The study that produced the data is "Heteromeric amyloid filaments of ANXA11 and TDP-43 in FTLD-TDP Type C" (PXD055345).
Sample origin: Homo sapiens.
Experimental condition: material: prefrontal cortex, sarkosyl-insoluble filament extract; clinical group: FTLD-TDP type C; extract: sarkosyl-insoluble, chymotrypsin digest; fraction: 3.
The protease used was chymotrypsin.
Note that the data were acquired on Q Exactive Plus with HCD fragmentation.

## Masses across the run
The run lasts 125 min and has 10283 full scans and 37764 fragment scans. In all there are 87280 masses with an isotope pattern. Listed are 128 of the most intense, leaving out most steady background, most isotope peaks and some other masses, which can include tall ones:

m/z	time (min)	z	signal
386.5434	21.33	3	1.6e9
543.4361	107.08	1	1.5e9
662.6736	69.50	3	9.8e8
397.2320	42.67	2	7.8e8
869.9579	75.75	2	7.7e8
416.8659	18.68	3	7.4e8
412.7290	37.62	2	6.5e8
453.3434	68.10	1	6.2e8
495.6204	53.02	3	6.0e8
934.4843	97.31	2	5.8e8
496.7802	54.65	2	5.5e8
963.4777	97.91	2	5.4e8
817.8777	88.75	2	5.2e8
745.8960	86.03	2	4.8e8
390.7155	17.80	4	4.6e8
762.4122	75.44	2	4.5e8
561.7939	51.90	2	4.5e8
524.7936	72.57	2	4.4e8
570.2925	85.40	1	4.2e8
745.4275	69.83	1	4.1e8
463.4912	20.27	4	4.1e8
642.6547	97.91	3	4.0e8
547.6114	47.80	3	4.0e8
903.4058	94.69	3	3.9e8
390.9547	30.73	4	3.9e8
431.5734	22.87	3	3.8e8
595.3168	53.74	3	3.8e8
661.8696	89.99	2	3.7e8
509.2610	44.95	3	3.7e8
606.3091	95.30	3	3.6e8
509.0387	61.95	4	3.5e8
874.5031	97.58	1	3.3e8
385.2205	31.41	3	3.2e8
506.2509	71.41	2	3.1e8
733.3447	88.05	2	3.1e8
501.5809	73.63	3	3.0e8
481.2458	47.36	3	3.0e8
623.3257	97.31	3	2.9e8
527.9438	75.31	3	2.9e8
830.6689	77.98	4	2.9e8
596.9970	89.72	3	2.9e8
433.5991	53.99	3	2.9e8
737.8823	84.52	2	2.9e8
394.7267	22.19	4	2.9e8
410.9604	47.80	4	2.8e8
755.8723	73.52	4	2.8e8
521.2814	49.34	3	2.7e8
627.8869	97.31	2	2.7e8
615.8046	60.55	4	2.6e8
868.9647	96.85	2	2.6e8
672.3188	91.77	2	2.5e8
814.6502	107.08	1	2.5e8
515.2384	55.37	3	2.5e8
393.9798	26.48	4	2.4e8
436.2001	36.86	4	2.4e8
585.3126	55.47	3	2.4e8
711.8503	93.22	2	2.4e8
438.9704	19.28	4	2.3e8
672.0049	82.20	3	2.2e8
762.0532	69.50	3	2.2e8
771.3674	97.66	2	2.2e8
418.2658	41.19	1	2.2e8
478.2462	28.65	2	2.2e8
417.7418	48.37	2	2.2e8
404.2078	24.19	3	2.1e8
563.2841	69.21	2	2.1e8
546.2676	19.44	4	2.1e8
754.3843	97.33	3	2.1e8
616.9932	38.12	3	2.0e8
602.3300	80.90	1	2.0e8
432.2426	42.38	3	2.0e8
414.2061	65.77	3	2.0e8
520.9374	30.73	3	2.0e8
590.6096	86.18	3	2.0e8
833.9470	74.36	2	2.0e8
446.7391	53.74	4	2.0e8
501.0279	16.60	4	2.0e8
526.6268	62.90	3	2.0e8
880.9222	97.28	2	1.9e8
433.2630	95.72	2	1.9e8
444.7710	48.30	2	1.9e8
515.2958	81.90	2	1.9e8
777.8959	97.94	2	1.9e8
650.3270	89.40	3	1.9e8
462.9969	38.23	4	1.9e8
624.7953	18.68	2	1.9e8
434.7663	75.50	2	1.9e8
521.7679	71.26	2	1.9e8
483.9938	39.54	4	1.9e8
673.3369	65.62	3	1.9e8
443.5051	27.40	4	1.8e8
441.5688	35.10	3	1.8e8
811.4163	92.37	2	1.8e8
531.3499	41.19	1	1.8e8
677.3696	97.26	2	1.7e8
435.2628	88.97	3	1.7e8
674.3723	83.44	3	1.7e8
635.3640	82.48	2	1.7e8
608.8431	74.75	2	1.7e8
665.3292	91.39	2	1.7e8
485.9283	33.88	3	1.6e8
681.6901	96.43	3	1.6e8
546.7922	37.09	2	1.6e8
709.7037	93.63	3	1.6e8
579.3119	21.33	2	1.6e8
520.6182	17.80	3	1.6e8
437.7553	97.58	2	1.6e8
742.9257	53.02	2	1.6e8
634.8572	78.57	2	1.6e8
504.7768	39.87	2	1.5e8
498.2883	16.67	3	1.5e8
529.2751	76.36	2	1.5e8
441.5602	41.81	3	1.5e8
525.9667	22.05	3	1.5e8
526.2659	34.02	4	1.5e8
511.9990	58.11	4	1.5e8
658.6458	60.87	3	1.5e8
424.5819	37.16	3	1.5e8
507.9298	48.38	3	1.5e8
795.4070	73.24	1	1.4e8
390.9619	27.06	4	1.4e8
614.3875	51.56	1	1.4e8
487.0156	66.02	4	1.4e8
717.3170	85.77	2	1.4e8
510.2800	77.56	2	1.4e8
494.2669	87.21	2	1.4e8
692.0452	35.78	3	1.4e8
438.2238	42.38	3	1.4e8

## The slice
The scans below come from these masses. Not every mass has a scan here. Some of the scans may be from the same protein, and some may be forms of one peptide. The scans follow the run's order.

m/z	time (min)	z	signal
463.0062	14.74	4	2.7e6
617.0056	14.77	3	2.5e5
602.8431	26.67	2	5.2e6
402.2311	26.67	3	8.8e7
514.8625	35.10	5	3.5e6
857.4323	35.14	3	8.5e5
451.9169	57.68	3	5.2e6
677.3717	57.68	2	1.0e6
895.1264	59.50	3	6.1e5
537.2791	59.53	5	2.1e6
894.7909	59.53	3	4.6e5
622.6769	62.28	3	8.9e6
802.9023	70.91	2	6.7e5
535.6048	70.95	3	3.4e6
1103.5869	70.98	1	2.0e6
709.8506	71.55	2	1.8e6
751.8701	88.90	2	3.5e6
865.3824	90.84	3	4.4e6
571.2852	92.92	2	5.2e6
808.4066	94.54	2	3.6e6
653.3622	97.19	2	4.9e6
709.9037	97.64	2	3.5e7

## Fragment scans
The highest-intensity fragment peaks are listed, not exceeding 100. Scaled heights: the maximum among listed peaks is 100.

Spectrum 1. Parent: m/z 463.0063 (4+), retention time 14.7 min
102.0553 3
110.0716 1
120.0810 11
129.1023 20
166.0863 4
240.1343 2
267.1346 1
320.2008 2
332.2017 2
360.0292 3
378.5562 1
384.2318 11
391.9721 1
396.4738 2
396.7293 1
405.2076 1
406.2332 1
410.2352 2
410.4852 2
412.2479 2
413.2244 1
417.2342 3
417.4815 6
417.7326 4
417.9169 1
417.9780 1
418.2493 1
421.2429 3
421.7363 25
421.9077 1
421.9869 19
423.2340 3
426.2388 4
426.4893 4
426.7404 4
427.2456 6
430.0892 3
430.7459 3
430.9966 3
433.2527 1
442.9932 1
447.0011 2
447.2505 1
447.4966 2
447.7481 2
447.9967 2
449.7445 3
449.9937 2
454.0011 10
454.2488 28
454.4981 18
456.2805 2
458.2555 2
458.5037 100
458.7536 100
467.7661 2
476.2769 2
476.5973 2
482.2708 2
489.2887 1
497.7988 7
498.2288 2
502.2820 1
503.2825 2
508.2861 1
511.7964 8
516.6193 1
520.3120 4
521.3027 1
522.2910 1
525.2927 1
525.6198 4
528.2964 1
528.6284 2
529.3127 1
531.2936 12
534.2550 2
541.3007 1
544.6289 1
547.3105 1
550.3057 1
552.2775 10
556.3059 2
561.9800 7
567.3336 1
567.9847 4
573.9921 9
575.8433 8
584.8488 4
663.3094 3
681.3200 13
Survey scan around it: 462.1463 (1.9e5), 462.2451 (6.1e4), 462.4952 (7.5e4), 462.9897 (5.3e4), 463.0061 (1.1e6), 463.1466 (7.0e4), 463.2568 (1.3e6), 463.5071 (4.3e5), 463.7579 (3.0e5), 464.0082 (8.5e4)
First choice: EKSRAIRQAKEERTF (0.95)
From: Myosin-9 (MYH9, P35579)
Annotation: a1 = 102.0553 | Imm-F = 120.0810 | y1 = 166.0863 | b2-H2O = 240.1343 | y2 = 267.1346 | y6++ = 405.2076 | b7-H2O++ = 412.2479 | y3 = 423.2340 | y14++++ = 430.7459 | y14++++ isotope = 430.9966 | b11+++ = 433.2527 | precursor-H2O++++ = 458.5037 | precursor-NH3++++ = 458.7536 | b8-H2O++ = 476.2769 | y12+++ = 502.2820 | b9-H2O++ = 511.7964 | b13+++ = 528.2964 | b13+++ isotope = 528.6284 | y13+++ = 531.2936 | y4 = 552.2775 | b14+++ = 561.9800 | y14+++ = 573.9921 | b10-H2O++ = 575.8433 | b10++ = 584.8488 | y5-H2O = 663.3094 | y5 = 681.3200

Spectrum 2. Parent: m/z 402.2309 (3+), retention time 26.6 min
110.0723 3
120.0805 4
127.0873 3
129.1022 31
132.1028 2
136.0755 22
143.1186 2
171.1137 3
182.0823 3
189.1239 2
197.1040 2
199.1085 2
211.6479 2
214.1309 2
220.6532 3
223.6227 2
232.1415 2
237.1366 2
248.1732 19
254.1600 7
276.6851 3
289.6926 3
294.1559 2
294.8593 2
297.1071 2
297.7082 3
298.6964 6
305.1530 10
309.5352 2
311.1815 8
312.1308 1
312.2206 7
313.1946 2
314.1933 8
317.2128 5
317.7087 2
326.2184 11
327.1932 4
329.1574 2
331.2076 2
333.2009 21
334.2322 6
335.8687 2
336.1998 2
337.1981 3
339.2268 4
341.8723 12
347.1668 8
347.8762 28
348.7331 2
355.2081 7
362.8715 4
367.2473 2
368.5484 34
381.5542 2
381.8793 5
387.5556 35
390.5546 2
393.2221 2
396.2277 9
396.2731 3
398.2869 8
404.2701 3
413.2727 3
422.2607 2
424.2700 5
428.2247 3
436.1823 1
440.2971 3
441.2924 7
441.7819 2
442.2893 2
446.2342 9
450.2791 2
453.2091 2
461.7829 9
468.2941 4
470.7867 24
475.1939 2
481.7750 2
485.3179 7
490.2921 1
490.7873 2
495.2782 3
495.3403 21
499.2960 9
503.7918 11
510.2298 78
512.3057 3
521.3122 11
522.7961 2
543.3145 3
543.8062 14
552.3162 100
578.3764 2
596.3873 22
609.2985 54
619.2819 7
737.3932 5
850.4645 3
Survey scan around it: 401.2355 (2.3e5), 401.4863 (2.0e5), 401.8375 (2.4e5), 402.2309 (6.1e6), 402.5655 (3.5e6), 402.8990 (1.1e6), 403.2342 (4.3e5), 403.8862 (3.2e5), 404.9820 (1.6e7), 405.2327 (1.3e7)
First choice: TPRIKVGRDY (0.99)
From: Myosin-9 (MYH9, P35579) (or a close relative)
Annotation: Imm-Y = 136.0755 | a2 = 171.1137 | y1 = 182.0823 | b2 = 199.1085 | internal-GR = 214.1309 | internal-PR = 254.1600 | b5-H2O++ = 289.6926 | y2 = 297.1071 | b5++ = 298.6964 | y5++ = 305.1530 | internal-GRD = 329.1574 | y8+++ = 336.1998 | b3-H2O = 337.1981 | b6-H2O++ = 339.2268 | b3 = 355.2081 | internal-PRI = 367.2473 | y9+++ = 368.5484 | precursor-H2O+++ = 396.2277 | internal-RIK = 398.2869 | internal-VGRD = 428.2247 | y3-NH3 = 436.1823 | a4 = 440.2971 | internal-KVGR = 441.2924 | b4-H2O = 450.2791 | y3 = 453.2091 | b4 = 468.2941 | y8-NH3++ = 495.2782 | internal-PRIK = 495.3403 | y8++ = 503.7918 | y4 = 510.2298 | b9++ = 512.3057 | y9-H2O++ = 543.3145 | y9-NH3++ = 543.8062 | y9++ = 552.3162 | b5-H2O = 578.3764 | b5 = 596.3873 | y5 = 609.2985 | y6 = 737.3932

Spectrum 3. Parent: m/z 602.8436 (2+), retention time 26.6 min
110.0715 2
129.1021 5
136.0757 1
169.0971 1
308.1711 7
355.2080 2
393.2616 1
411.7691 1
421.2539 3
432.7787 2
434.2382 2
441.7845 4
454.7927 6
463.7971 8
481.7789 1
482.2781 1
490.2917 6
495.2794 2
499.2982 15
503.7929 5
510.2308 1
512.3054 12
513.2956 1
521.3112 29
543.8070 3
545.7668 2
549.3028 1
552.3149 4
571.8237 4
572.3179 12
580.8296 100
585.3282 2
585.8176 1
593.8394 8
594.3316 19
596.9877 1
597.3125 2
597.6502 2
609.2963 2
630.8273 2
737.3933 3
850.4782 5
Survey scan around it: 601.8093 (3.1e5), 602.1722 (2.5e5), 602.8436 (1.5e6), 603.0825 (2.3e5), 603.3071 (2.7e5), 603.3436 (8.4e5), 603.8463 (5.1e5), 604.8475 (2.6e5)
Same neutral mass as scan 2, in a different charge state and at about the same time. Recurring here: scan 2's b3, b9++, y4, y5, y6, y8++ and y9++.
First choice: TPRIKVGRDY (0.99)
From: Myosin-9 (MYH9, P35579) (or a close relative)
Annotation: Imm-Y = 136.0757 | b3 = 355.2080 | b8++ = 454.7927 | y8-NH3++ = 495.2794 | y8++ = 503.7929 | y4 = 510.2308 | b9++ = 512.3054 | y9-NH3++ = 543.8070 | y9++ = 552.3149 | precursor-H2O++ = 593.8394 | precursor-NH3++ = 594.3316 | y5 = 609.2963 | y6 = 737.3933 | y7 = 850.4782

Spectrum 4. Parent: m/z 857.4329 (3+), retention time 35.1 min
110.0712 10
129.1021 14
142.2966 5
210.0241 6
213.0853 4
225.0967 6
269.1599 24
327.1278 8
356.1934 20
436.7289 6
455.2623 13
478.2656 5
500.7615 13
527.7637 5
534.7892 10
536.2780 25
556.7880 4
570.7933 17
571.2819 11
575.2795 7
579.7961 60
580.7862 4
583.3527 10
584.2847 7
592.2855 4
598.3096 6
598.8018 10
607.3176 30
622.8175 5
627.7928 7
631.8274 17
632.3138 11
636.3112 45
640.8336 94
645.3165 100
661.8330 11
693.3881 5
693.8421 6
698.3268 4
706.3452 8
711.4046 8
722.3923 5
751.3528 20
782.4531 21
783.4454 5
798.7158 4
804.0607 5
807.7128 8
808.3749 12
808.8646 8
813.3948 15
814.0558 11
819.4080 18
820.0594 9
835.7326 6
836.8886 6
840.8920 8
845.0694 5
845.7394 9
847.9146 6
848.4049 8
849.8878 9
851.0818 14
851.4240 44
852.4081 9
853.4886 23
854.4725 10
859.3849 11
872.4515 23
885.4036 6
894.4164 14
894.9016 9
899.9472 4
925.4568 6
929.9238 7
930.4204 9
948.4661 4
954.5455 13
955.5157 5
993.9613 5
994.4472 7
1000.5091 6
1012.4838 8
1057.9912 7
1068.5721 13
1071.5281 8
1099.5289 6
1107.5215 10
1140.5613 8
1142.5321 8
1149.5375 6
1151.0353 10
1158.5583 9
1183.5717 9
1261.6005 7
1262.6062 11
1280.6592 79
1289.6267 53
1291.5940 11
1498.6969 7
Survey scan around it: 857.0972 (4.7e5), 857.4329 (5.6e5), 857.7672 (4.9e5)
First choice: KKERNTDQASMPDNTAAQKVSHL as its M+1 isotope (0.99)
From: Myosin-9 (MYH9, P35579)
Annotation: Imm-H = 110.0712 | b2++ = 129.1021 | internal-PD = 213.0853 | internal-SH = 225.0967 | y2 = 269.1599 | internal-PDN = 327.1278 | y3 = 356.1934 | b7++ = 436.7289 | y4 = 455.2623 | b8++ = 500.7615 | b9-NH3++ = 527.7637 | y10++ = 534.7892 | b9++ = 536.2780 | b10-H2O++ = 570.7933 | b10-NH3++ = 571.2819 | b10++ = 579.7961 | y5 = 583.3527 | y12-H2O++ = 631.8274 | y12-NH3++ = 632.3138 | b11-H2O++ = 636.3112 | y12++ = 640.8336 | b11++ = 645.3165 | b12++ = 693.8421 | y13++ = 706.3452 | y6 = 711.4046 | b13++ = 751.3528 | y7 = 782.4531 | b14++ = 808.3749 | y16-NH3++ = 840.8920 | b15-H2O++ = 849.8878 | precursor-H2O+++ = 851.0818 | precursor-NH3+++ = 851.4240 | y8 = 853.4886 | b7 = 872.4515 | b16-H2O++ = 885.4036 | b16++ = 894.4164 | b17++ = 929.9238 | b17++ isotope = 930.4204 | y18-H2O++ = 948.4661 | y9 = 954.5455 | b18++ = 993.9613 | b8 = 1000.5091 | y10 = 1068.5721 | b10-H2O = 1140.5613 | b21-NH3++ = 1142.5321 | y12 = 1280.6592 | b11 = 1289.6267

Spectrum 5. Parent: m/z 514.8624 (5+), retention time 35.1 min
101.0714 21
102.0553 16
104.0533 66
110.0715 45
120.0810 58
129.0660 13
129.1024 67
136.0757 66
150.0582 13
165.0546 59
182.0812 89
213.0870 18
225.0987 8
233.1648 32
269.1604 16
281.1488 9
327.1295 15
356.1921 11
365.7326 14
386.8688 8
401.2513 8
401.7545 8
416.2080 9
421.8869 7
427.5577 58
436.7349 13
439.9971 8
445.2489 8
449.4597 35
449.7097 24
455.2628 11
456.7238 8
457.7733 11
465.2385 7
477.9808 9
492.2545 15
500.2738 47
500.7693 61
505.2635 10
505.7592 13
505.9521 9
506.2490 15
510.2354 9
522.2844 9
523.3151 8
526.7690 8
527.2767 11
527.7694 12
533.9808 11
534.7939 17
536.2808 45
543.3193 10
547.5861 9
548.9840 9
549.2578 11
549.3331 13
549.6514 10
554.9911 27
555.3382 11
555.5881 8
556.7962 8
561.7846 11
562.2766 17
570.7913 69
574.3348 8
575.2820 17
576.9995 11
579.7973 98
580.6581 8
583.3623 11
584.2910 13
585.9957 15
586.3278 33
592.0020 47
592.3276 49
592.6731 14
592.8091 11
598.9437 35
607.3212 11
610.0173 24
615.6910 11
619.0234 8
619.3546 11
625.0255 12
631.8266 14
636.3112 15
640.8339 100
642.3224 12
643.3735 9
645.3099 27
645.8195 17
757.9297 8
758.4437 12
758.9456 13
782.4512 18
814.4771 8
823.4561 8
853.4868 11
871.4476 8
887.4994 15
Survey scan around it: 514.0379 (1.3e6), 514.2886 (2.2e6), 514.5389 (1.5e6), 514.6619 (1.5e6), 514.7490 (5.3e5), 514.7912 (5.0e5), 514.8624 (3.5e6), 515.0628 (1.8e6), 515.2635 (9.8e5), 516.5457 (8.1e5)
First choice: KKERNTDQASMPDNTAAQKVSHL as its M+1 isotope (0.99)
From: Myosin-9 (MYH9, P35579)
Annotation: Imm-Q = 101.0714 | Imm-E = 102.0553 | Imm-M = 104.0533 | Imm-H = 110.0715 | b2++ = 129.1024 | y2 = 269.1604 | internal-PDN = 327.1295 | y3 = 356.1921 | b10+++ = 386.8688 | y12+++ = 427.5577 | b7++ = 436.7349 | y4 = 455.2628 | b8-NH3++ = 492.2545 | b8++ = 500.7693 | b9-H2O++ = 527.2767 | b9-NH3++ = 527.7694 | y10++ = 534.7939 | b9++ = 536.2808 | b10-H2O++ = 570.7913 | b10++ = 579.7973 | y5 = 583.3623 | y12-H2O++ = 631.8266 | b11-H2O++ = 636.3112 | y12++ = 640.8339 | b11++ = 645.3099 | y7 = 782.4512 | y8 = 853.4868

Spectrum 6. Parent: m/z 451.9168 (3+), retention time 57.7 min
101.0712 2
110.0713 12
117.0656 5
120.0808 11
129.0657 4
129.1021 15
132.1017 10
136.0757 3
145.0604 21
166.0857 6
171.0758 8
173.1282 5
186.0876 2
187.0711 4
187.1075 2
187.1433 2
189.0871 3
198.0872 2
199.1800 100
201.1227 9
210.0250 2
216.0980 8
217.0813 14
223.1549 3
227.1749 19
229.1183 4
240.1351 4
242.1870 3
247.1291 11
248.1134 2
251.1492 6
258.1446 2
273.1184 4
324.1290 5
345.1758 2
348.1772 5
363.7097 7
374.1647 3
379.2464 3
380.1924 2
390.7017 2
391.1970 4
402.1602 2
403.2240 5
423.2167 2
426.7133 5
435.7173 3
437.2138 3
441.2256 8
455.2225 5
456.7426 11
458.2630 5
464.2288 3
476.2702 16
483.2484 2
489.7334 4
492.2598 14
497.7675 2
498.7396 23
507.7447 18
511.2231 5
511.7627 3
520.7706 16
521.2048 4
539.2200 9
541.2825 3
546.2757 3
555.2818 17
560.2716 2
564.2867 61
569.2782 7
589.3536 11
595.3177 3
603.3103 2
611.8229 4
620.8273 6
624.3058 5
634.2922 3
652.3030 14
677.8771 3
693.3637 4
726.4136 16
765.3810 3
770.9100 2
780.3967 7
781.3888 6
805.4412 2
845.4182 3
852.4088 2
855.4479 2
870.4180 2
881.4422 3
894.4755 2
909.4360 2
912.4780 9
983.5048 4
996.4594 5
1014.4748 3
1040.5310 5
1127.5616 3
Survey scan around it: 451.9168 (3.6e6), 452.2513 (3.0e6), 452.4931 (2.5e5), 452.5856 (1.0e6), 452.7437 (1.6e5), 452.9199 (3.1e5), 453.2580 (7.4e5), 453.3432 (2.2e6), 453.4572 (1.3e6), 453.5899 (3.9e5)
First choice: LLSGAGEHLKTDL (0.99)
From: Myosin-9 (MYH9, P35579)
Annotation: internal-GA-CO = 101.0712 | Imm-H = 110.0713 | internal-SG-CO = 117.0656 | internal-GA = 129.0657 | y1 = 132.1017 | internal-SG = 145.0604 | internal-LS-CO = 173.1282 | internal-GAG = 186.0876 | internal-GE = 187.0711 | internal-TD-CO = 189.0871 | internal-SGA-H2O = 198.0872 | a2 = 199.1800 | internal-LS = 201.1227 | internal-SGA = 216.0980 | internal-TD = 217.0813 | internal-HL-CO = 223.1549 | b2 = 227.1749 | y2-H2O = 229.1183 | internal-LSG-H2O = 240.1351 | internal-LK = 242.1870 | y2 = 247.1291 | internal-HL = 251.1492 | internal-LSG = 258.1446 | internal-SGAG = 273.1184 | internal-GEH = 324.1290 | internal-KTD = 345.1758 | y3 = 348.1772 | y6++ = 363.7097 | internal-HLK = 379.2464 | internal-EHL = 380.1924 | internal-GEHL = 437.2138 | y8++ = 456.7426 | y4-H2O = 458.2630 | y4 = 476.2702 | y9-H2O++ = 483.2484 | y9++ = 492.2598 | y10-H2O++ = 511.7627 | y10++ = 520.7706 | y11-H2O++ = 555.2818 | y11++ = 564.2867 | y5 = 589.3536 | b12-NH3++ = 603.3103 | b12++ = 611.8229 | y12++ = 620.8273 | y6 = 726.4136 | b8 = 765.3810 | y7 = 855.4479 | y8-H2O = 894.4755 | y8 = 912.4780 | y9 = 983.5048 | y10 = 1040.5310 | y11 = 1127.5616

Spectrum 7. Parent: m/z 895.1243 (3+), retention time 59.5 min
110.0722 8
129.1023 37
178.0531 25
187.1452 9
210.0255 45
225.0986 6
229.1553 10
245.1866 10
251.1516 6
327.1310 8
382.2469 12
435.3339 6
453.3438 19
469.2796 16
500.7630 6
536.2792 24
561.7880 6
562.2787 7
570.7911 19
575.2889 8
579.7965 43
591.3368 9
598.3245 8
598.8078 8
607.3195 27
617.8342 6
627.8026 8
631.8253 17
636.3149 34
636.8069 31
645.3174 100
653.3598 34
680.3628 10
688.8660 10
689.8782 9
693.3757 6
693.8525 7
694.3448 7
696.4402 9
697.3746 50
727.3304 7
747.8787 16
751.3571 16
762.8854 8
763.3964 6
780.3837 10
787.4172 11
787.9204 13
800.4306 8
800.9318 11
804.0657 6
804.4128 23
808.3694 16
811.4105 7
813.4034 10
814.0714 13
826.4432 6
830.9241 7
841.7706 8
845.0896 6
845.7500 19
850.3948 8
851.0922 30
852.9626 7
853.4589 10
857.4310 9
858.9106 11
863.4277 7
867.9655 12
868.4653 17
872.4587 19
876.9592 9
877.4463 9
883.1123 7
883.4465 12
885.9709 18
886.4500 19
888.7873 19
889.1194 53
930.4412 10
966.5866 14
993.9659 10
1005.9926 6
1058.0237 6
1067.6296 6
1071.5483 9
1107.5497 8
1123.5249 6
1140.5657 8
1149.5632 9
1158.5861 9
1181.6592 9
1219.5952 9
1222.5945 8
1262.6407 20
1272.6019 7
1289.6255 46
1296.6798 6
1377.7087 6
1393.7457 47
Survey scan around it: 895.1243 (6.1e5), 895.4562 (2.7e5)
First choice: KKERNTDQASMPDNTAAQKVSHLL as its M+1 isotope (0.99)
From: Myosin-9 (MYH9, P35579)
Annotation: Imm-H = 110.0722 | b2++ = 129.1023 | internal-SH = 225.0986 | y2 = 245.1866 | internal-HL = 251.1516 | internal-PDN = 327.1310 | y3 = 382.2469 | y4 = 469.2796 | b8++ = 500.7630 | b9++ = 536.2792 | b10-H2O++ = 570.7911 | b10++ = 579.7965 | y11++ = 591.3368 | b11-H2O++ = 636.3149 | b11-NH3++ = 636.8069 | b11++ = 645.3174 | y13-NH3++ = 688.8660 | b12++ = 693.8525 | y6 = 696.4402 | y13++ = 697.3746 | b13++ = 751.3571 | y14++ = 762.8854 | b14++ = 808.3694 | b15-NH3++ = 850.3948 | b15++ = 858.9106 | b7 = 872.4587 | precursor-H2O+++ = 888.7873 | precursor-NH3+++ = 889.1194 | y9 = 966.5866 | b18++ = 993.9659 | b19++ = 1058.0237 | y10 = 1067.6296 | b9 = 1071.5483 | b20++ = 1107.5497 | b10-H2O = 1140.5657 | b10 = 1158.5861 | y11 = 1181.6592 | b22++ = 1219.5952 | b11-NH3 = 1272.6019 | b11 = 1289.6255 | y12 = 1296.6798 | y13 = 1393.7457

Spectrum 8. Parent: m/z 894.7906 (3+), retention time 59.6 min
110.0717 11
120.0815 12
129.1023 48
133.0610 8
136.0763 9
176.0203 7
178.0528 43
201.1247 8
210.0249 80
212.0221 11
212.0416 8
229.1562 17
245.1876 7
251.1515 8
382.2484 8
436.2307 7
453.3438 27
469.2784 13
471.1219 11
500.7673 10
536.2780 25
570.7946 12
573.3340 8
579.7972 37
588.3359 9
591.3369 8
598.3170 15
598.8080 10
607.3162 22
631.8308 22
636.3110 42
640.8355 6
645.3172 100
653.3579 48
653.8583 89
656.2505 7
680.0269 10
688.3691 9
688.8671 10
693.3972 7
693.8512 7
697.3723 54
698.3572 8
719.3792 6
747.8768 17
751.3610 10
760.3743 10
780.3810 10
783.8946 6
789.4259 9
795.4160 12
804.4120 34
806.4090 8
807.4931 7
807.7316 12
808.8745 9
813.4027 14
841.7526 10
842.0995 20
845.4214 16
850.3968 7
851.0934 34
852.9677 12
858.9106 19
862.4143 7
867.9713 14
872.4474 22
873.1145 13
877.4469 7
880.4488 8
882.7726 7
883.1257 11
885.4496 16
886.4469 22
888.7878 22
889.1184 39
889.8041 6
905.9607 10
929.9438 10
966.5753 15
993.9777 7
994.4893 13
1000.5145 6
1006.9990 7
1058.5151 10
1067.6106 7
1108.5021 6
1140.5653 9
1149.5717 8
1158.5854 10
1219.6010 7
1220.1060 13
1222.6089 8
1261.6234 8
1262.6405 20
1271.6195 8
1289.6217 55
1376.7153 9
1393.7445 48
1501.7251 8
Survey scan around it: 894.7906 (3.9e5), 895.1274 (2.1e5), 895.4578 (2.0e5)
First choice: KKERNTDQASMPDNTAAQKVSHLL (0.99)
From: Myosin-9 (MYH9, P35579)
Annotation: Imm-H = 110.0717 | b2++ = 129.1023 | y2 = 245.1876 | internal-HL = 251.1515 | y3 = 382.2484 | y4 = 469.2784 | b8++ = 500.7673 | b9++ = 536.2780 | b10-H2O++ = 570.7946 | b10++ = 579.7972 | y11++ = 591.3369 | b11-H2O++ = 636.3110 | b11++ = 645.3172 | y13-H2O++ = 688.3691 | y13-NH3++ = 688.8671 | b12++ = 693.8512 | y13++ = 697.3723 | b13++ = 751.3610 | y15++ = 806.4090 | b15-NH3++ = 850.3968 | b15++ = 858.9106 | b7 = 872.4474 | precursor-H2O+++ = 888.7878 | precursor-NH3+++ = 889.1184 | y17++ = 905.9607 | b17++ = 929.9438 | y9 = 966.5753 | b18++ = 993.9777 | b8 = 1000.5145 | y10 = 1067.6106 | b10-H2O = 1140.5653 | b10 = 1158.5854 | b22++ = 1219.6010 | b22++ isotope = 1220.1060 | b11-H2O = 1271.6195 | b11 = 1289.6217 | y13-NH3 = 1376.7153 | y13 = 1393.7445 | b13 = 1501.7251

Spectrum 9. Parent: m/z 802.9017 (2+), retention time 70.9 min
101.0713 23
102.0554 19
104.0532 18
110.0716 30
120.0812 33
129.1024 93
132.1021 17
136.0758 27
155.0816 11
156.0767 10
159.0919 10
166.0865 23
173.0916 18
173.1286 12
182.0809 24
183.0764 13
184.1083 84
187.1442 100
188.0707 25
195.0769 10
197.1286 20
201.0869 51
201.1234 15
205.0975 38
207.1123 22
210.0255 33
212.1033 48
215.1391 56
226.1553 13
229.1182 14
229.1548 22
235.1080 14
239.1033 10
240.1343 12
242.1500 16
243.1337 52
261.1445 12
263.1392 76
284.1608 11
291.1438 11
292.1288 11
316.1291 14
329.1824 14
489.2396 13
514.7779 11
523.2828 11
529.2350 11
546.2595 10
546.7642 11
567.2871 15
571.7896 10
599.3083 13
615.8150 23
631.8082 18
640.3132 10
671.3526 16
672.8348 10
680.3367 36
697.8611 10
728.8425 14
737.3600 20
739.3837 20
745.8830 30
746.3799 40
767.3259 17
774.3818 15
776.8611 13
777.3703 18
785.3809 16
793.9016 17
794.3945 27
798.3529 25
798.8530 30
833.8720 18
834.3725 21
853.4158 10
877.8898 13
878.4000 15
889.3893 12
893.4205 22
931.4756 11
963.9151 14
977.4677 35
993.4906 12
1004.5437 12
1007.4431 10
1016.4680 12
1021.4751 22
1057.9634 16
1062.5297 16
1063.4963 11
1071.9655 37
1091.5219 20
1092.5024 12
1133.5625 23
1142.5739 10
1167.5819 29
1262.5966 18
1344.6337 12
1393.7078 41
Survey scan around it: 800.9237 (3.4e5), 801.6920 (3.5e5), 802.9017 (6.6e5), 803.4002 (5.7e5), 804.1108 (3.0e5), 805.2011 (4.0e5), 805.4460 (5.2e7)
First choice: NPPKFSKVEDMAEL (0.99)
From: Myosin-9 (MYH9, P35579) (or a close relative)
Annotation: Imm-E = 102.0554 | Imm-M = 104.0532 | Imm-F = 120.0812 | y1 = 132.1021 | a2 = 184.1083 | b2-NH3 = 195.0769 | b2 = 212.1033 | y2-H2O = 243.1337 | y2 = 261.1445 | b3-H2O = 291.1438 | b3-NH3 = 292.1288 | b5-NH3 = 567.2871 | b10++ = 571.7896 | y11-NH3++ = 640.3132 | b6 = 671.3526 | b12++ = 672.8348 | b13-NH3++ = 728.8425 | b13++ = 737.3600 | y13++ = 745.8830 | y13++ isotope = 746.3799 | precursor-H2O++ = 793.9016 | precursor-NH3++ = 794.3945 | b10 = 1142.5739 | y12 = 1393.7078

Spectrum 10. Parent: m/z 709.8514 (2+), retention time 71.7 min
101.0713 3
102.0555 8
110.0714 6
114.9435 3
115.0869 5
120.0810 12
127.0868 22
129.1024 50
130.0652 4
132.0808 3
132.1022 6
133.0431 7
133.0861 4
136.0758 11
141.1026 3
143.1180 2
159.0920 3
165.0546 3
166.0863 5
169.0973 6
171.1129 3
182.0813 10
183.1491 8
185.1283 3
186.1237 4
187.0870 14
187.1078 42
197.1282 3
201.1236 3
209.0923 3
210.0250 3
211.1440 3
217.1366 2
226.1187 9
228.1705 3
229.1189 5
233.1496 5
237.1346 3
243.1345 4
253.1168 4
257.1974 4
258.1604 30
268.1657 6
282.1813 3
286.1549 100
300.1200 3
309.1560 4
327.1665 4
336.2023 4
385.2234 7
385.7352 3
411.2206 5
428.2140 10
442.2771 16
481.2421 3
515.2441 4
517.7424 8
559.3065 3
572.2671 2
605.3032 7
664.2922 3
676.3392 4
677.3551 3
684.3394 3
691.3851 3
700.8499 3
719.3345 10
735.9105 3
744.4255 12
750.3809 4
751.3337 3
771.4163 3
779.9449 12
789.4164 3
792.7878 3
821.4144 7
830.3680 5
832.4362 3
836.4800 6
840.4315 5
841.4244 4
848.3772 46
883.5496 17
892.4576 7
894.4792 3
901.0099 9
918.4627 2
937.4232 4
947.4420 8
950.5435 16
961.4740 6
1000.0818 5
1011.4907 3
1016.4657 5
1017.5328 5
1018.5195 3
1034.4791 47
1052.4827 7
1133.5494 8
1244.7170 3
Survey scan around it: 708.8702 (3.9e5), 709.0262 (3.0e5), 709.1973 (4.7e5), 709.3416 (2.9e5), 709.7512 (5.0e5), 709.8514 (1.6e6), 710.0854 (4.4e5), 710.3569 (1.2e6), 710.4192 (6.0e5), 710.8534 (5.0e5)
First choice: VWVPSDKSGFEPA (0.85)
From: Myosin-9 (MYH9, P35579)
Annotation: Imm-E = 102.0555 | Imm-F = 120.0810 | Imm-W = 159.0920 | y2-H2O = 169.0973 | y2 = 187.1078 | a2 = 258.1604 | b2 = 286.1549 | internal-PSD = 300.1200 | b3 = 385.2234 | internal-PSDK = 428.2140 | internal-PSDKS = 515.2441 | y10++ = 517.7424 | internal-PSDKSG = 572.2671 | b6 = 684.3394 | precursor-H2O++ = 700.8499 | y9 = 937.4232 | y10-H2O = 1016.4657 | y10 = 1034.4791 | y11 = 1133.5494

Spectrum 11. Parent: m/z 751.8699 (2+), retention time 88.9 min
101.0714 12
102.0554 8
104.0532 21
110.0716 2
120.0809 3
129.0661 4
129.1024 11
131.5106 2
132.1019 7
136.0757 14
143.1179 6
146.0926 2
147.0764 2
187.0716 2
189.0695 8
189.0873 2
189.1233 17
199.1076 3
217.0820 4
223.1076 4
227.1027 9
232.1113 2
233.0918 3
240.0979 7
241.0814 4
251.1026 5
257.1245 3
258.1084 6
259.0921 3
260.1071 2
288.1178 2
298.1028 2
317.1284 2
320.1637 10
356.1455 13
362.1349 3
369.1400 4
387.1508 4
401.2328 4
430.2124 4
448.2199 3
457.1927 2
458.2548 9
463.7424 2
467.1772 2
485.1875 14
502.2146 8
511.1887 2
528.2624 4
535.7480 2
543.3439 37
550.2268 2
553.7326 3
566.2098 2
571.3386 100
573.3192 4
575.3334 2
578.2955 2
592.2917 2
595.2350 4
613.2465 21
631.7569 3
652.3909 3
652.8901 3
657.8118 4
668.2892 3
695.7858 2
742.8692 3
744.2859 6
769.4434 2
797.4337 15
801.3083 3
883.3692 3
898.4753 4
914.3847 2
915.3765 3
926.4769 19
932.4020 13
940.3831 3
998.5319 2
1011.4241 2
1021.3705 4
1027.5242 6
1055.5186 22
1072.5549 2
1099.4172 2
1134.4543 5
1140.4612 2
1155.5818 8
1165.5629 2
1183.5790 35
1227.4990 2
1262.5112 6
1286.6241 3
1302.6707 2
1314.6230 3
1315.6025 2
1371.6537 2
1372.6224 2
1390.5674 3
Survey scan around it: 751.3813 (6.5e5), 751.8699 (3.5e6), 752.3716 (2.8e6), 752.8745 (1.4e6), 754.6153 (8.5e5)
First choice: RIMGIPEEEQMGL (0.99)
From: Myosin-9 (MYH9, P35579)
Annotation: Imm-Q = 101.0714 | Imm-E = 102.0554 | Imm-M = 104.0532 | y1 = 132.1019 | internal-MG = 189.0695 | y2 = 189.1233 | internal-PE-CO = 199.1076 | internal-PE = 227.1027 | internal-QM-CO = 232.1113 | internal-EQ-H2O = 240.0979 | internal-EE-H2O = 241.0814 | internal-EQ = 258.1084 | internal-EE = 259.0921 | internal-QM = 260.1071 | internal-QMG = 317.1284 | y3 = 320.1637 | internal-PEE = 356.1455 | internal-EEQ-H2O = 369.1400 | internal-EEQ = 387.1508 | b3 = 401.2328 | y4-H2O = 430.2124 | y4 = 448.2199 | b4 = 458.2548 | b8++ = 463.7424 | internal-PEEE = 485.1875 | b9++ = 528.2624 | a5 = 543.3439 | b5 = 571.3386 | b10++ = 592.2917 | internal-PEEEQ = 613.2465 | b11++ = 657.8118 | precursor-H2O++ = 742.8692 | internal-PEEEQM = 744.2859 | a7 = 769.4434 | b7 = 797.4337 | a8 = 898.4753 | y8-H2O = 914.3847 | y8-NH3 = 915.3765 | b8 = 926.4769 | y8 = 932.4020 | a9 = 1027.5242 | b9 = 1055.5186 | a10 = 1155.5818 | b10-H2O = 1165.5629 | b10 = 1183.5790 | a11 = 1286.6241 | b11 = 1314.6230

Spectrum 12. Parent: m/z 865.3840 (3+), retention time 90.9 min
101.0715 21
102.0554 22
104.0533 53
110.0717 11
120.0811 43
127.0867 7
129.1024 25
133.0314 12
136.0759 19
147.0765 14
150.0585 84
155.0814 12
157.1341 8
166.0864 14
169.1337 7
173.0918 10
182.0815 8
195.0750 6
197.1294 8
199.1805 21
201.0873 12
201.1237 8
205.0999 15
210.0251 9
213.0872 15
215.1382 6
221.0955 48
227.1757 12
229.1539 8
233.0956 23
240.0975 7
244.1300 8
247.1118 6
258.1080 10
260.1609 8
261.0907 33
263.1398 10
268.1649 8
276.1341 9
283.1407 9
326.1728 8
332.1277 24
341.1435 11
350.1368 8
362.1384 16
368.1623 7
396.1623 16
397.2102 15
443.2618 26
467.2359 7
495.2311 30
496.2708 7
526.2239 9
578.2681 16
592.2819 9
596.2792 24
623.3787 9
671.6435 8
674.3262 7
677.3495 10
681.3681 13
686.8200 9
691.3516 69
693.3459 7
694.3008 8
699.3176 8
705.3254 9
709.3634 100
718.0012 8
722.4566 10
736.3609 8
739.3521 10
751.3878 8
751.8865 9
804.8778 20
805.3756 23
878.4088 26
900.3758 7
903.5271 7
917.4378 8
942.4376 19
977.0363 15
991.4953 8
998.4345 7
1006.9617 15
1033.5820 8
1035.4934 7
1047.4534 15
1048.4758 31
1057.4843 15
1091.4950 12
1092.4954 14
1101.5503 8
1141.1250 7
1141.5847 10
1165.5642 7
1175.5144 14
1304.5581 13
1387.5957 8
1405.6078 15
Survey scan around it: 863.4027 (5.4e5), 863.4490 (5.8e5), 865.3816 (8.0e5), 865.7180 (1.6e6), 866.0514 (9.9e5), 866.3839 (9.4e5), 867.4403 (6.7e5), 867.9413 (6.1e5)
First choice: SNGHVTIPGQQDKDMFQETMEAM (0.99)
From: Myosin-9 (MYH9, P35579)
Annotation: Imm-Q = 101.0715 | Imm-E = 102.0554 | Imm-M = 104.0533 | Imm-H = 110.0717 | Imm-F = 120.0811 | internal-PG-CO = 127.0867 | y1 = 150.0585 | internal-PG = 155.0814 | internal-EA-CO = 173.0918 | internal-TI-H2O = 197.1294 | internal-EA = 201.0873 | internal-VT = 201.1237 | internal-TM-CO = 205.0999 | internal-TI = 215.1382 | y2 = 221.0955 | internal-TM = 233.0956 | internal-QE-H2O = 240.0975 | internal-DK = 244.1300 | internal-QE = 258.1080 | internal-ME = 261.0907 | internal-IPG = 268.1649 | internal-FQ = 276.1341 | internal-PGQ = 283.1407 | y3-H2O = 332.1277 | y3 = 350.1368 | internal-ETM = 362.1384 | b4 = 396.1623 | a5 = 467.2359 | b5 = 495.2311 | internal-PGQQD = 526.2239 | b6-H2O = 578.2681 | b6 = 596.2792 | a7 = 681.3681 | b7-H2O = 691.3516 | b7 = 709.3634 | b14++ = 739.3521 | b15++ = 804.8778 | b15++ isotope = 805.3756 | b16++ = 878.4088 | b17++ = 942.4376 | b10 = 991.4953 | b18++ = 1006.9617 | b19-H2O++ = 1048.4758 | b19++ = 1057.4843 | b11-H2O = 1101.5503

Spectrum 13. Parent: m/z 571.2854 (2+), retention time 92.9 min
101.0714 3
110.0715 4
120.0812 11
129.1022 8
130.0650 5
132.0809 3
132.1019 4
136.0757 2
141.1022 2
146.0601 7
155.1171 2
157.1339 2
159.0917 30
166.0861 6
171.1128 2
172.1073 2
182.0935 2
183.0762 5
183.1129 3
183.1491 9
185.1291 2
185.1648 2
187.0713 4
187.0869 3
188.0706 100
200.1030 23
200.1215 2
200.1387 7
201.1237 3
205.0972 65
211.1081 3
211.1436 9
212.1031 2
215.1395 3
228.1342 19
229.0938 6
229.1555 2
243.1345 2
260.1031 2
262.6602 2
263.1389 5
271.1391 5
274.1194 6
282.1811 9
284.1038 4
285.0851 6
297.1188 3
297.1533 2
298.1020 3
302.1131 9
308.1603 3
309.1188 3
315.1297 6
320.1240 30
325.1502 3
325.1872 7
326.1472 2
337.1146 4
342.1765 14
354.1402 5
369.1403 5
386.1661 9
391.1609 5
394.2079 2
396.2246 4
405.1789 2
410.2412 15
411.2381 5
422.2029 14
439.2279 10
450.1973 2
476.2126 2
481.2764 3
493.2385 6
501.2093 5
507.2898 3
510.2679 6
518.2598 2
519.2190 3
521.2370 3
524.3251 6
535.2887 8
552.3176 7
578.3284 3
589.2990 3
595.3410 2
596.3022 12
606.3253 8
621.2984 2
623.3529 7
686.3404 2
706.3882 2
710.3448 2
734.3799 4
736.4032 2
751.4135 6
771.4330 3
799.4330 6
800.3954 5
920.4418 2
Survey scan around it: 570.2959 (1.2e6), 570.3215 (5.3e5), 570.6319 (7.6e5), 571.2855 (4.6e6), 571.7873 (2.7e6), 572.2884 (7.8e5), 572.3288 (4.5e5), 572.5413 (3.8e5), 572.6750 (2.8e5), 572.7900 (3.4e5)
First choice: INNPLAQADW (0.98)
From: Myosin-9 (MYH9, P35579)
Annotation: Imm-Q = 101.0714 | Imm-W = 159.0917 | y1-H2O = 187.0869 | a2 = 200.1387 | y1 = 205.0972 | b2-NH3 = 211.1081 | b2 = 228.1342 | internal-AQA = 271.1391 | internal-PLA = 282.1811 | y2-H2O = 302.1131 | internal-QAD = 315.1297 | y2 = 320.1240 | b3-NH3 = 325.1502 | internal-NPL = 325.1872 | internal-NNP = 326.1472 | b3 = 342.1765 | internal-AQAD = 386.1661 | y3 = 391.1609 | internal-NPLA = 396.2246 | internal-PLAQ = 410.2412 | a4 = 411.2381 | b4-NH3 = 422.2029 | b4 = 439.2279 | internal-PLAQA = 481.2764 | y4-H2O = 501.2093 | y4 = 519.2190 | b5-NH3 = 535.2887 | b5 = 552.3176 | internal-PLAQAD = 596.3022 | b6-NH3 = 606.3253 | b6 = 623.3529 | b7-NH3 = 734.3799 | b7 = 751.4135 | y7 = 800.3954 | b9-NH3 = 920.4418

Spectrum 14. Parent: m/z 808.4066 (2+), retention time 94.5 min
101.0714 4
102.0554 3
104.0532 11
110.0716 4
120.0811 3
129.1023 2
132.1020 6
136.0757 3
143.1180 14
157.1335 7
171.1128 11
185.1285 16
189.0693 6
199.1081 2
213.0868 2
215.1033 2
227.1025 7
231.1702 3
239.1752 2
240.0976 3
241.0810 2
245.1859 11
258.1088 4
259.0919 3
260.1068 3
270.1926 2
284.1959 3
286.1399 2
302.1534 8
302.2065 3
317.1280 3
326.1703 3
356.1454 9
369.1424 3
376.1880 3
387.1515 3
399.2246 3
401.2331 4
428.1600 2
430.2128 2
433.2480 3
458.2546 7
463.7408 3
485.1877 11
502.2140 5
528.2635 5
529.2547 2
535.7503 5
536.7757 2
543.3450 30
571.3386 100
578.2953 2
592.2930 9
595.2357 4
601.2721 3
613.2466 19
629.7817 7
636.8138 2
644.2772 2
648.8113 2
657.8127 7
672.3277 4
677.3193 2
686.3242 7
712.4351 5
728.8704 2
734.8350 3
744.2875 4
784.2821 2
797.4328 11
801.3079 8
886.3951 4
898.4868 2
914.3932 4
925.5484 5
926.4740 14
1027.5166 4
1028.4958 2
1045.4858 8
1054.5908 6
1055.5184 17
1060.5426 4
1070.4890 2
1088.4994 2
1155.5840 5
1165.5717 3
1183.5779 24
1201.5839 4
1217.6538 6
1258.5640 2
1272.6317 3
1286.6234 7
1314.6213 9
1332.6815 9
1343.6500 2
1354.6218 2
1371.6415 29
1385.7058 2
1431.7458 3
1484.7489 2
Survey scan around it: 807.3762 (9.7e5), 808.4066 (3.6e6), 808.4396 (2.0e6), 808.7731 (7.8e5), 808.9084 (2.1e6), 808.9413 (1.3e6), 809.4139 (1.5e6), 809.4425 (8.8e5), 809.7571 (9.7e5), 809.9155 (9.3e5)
Against scan 11, this peptide measures about 113.07 Da heavier. Shared peaks include scan 11's b8++, b9, b9++, b10, b10++, b11, b11++ and y1. Shifted by that mass: scan 11's y3 to 433.2480 (y4 here), y8 to 1045.4858 (y9 here).
First choice: RIMGIPEEEQMGLL (0.90)
From: Myosin-9 (MYH9, P35579)
Annotation: Imm-Q = 101.0714 | Imm-E = 102.0554 | Imm-M = 104.0532 | y1 = 132.1020 | internal-GI-CO = 143.1180 | internal-GI = 171.1128 | internal-MG = 189.0693 | internal-PE-CO = 199.1081 | internal-PE = 227.1025 | internal-EQ-H2O = 240.0976 | internal-EE-H2O = 241.0810 | y2 = 245.1859 | internal-EQ = 258.1088 | internal-EE = 259.0919 | internal-QM = 260.1068 | b2 = 270.1926 | y3-H2O = 284.1959 | internal-IMG = 302.1534 | y3 = 302.2065 | internal-QMG = 317.1280 | internal-PEE = 356.1454 | internal-EEQ-H2O = 369.1424 | internal-EEQ = 387.1515 | b7++ = 399.2246 | b3 = 401.2331 | internal-QMGL = 430.2128 | y4 = 433.2480 | b4 = 458.2546 | b8++ = 463.7408 | internal-PEEE = 485.1877 | b9++ = 528.2635 | a5 = 543.3450 | b5 = 571.3386 | b10++ = 592.2930 | internal-PEEEQ = 613.2466 | b11-H2O++ = 648.8113 | b11++ = 657.8127 | b12-H2O++ = 677.3193 | b12++ = 686.3242 | internal-PEEEQM = 744.2875 | b7 = 797.4328 | a8 = 898.4868 | b8 = 926.4740 | y9 = 1045.4858 | b9 = 1055.5184 | a10 = 1155.5840 | b10-H2O = 1165.5717 | b10 = 1183.5779 | a11 = 1286.6234 | b11 = 1314.6213 | a12 = 1343.6500 | b12-NH3 = 1354.6218 | b12 = 1371.6415

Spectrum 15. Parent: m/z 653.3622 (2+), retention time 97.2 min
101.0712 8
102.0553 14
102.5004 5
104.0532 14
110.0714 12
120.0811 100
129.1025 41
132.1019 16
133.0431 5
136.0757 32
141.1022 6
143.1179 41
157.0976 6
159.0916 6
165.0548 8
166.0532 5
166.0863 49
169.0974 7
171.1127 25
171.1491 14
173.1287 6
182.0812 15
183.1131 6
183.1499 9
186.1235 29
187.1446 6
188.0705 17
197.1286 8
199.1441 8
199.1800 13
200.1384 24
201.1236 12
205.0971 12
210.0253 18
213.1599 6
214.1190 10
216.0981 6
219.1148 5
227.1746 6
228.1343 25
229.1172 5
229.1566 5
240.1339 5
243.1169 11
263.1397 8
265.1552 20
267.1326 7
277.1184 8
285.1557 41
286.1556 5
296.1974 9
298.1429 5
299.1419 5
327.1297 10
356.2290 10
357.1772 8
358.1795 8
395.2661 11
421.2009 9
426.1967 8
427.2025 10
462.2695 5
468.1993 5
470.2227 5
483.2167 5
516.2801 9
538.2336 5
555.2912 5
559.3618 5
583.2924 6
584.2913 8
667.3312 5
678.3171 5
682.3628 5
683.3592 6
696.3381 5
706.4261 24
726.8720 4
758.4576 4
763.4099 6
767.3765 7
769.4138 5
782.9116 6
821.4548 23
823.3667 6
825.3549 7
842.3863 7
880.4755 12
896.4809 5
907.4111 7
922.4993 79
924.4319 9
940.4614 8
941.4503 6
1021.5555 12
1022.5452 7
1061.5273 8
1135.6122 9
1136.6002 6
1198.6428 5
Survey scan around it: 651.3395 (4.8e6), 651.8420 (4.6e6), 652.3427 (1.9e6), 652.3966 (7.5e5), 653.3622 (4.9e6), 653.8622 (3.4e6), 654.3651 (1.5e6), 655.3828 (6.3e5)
First choice: GINVTDFTRGIL (0.99)
From: Myosin-9 (MYH9, P35579)
Annotation: Imm-F = 120.0811 | y1 = 132.1019 | a2 = 143.1179 | b2 = 171.1127 | y2-H2O = 227.1746 | b3 = 285.1557 | y5 = 559.3618 | y6 = 706.4261 | y7 = 821.4548 | y8 = 922.4993 | b10 = 1061.5273 | y10 = 1135.6122

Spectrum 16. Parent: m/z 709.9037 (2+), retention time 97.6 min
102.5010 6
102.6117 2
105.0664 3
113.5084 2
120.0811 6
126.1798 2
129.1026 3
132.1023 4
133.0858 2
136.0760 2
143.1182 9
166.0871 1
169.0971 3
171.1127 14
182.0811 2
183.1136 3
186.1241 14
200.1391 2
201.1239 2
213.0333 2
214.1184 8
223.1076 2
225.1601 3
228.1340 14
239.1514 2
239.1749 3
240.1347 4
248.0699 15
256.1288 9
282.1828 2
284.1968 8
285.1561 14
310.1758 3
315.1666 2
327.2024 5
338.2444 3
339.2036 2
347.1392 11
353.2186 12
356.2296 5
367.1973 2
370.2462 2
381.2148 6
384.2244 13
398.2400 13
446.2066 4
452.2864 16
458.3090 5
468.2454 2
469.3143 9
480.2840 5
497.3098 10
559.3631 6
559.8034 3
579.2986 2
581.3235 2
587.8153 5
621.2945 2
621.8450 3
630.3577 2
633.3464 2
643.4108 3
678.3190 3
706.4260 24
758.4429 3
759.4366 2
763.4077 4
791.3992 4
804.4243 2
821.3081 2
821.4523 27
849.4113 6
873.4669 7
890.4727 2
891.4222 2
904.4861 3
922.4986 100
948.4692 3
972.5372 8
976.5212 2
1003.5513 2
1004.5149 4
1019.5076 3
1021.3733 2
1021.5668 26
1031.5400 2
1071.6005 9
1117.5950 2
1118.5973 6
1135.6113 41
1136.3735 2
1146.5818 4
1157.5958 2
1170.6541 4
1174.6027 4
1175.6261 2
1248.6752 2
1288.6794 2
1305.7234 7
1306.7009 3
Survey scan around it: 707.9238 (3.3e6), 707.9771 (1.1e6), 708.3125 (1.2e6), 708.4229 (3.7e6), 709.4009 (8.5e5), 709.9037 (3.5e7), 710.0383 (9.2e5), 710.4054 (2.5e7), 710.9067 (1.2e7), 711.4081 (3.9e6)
Relative to scan 15, the neutral mass is about 113.08 Da heavier. Shared peaks include that scan's y1, y6, y7, y8 and y10. Shifted by that mass: scan 15's b2 to 284.1968 (b3 here), b3 to 398.2400 (b4 here).
First choice: LGINVTDFTRGIL (0.99)
From: Myosin-9 (MYH9, P35579)
Annotation: Imm-F = 120.0811 | y1 = 132.1023 | a2 = 143.1182 | b2 = 171.1127 | internal-VT-H2O = 183.1136 | internal-NV-CO = 186.1241 | internal-IN-CO = 200.1391 | internal-VT = 201.1239 | internal-NV = 214.1184 | internal-IN = 228.1340 | b3 = 284.1968 | internal-GIN = 285.1561 | internal-NVT = 315.1666 | internal-INV = 327.2024 | a4 = 370.2462 | b4-NH3 = 381.2148 | internal-GINV = 384.2244 | b4 = 398.2400 | y4 = 458.3090 | a5 = 469.3143 | b5-NH3 = 480.2840 | b5 = 497.3098 | b11-NH3++ = 579.2986 | b6-NH3 = 581.3235 | b11++ = 587.8153 | y6 = 706.4260 | y7-NH3 = 804.4243 | y7 = 821.4523 | y8-H2O = 904.4861 | y8 = 922.4986 | y9-H2O = 1003.5513 | y9 = 1021.5668 | b10 = 1117.5950 | y10 = 1135.6113 | b11-NH3 = 1157.5958 | y12-NH3 = 1288.6794 | y12 = 1305.7234

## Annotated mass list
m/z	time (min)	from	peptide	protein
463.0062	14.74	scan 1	EKSRAIRQAKEERTF	MYH9
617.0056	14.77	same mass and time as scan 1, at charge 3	EKSRAIRQAKEERTF	MYH9
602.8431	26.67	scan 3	TPRIKVGRDY	MYH9 (or a close relative)
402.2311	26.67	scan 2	TPRIKVGRDY	MYH9 (or a close relative)
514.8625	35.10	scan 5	KKERNTDQASMPDNTAAQKVSHL as its M+1 isotope	MYH9
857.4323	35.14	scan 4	KKERNTDQASMPDNTAAQKVSHL as its M+1 isotope	MYH9
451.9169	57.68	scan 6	LLSGAGEHLKTDL	MYH9
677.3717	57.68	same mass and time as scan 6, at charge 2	LLSGAGEHLKTDL	MYH9
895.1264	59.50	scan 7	KKERNTDQASMPDNTAAQKVSHLL as its M+1 isotope	MYH9
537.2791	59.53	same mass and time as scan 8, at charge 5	KKERNTDQASMPDNTAAQKVSHLL	MYH9
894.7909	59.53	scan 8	KKERNTDQASMPDNTAAQKVSHLL	MYH9
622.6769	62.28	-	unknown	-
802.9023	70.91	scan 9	NPPKFSKVEDMAEL	MYH9 (or a close relative)
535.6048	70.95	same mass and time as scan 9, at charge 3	NPPKFSKVEDMAEL	MYH9 (or a close relative)
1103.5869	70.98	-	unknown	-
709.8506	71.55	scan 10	VWVPSDKSGFEPA	MYH9
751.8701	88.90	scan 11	RIMGIPEEEQMGL	MYH9
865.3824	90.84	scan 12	SNGHVTIPGQQDKDMFQETMEAM	MYH9
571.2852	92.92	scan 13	INNPLAQADW	MYH9
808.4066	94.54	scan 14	RIMGIPEEEQMGLL	MYH9
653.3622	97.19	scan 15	GINVTDFTRGIL	MYH9
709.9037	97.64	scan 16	LGINVTDFTRGIL	MYH9

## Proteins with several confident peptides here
- Scans 1, 2, 3, 4, 5, 6, 7, 8, 9, 10, 11, 12, 13, 14, 15 and 16: 13 peptides of Myosin-9 (MYH9, P35579). These scans cover residues 17-26, 32-44, 76-89, 260-274, 280-292, 304-340 and 355-400 of its 1960 residues. 2 of the peptides could also come from a close relative.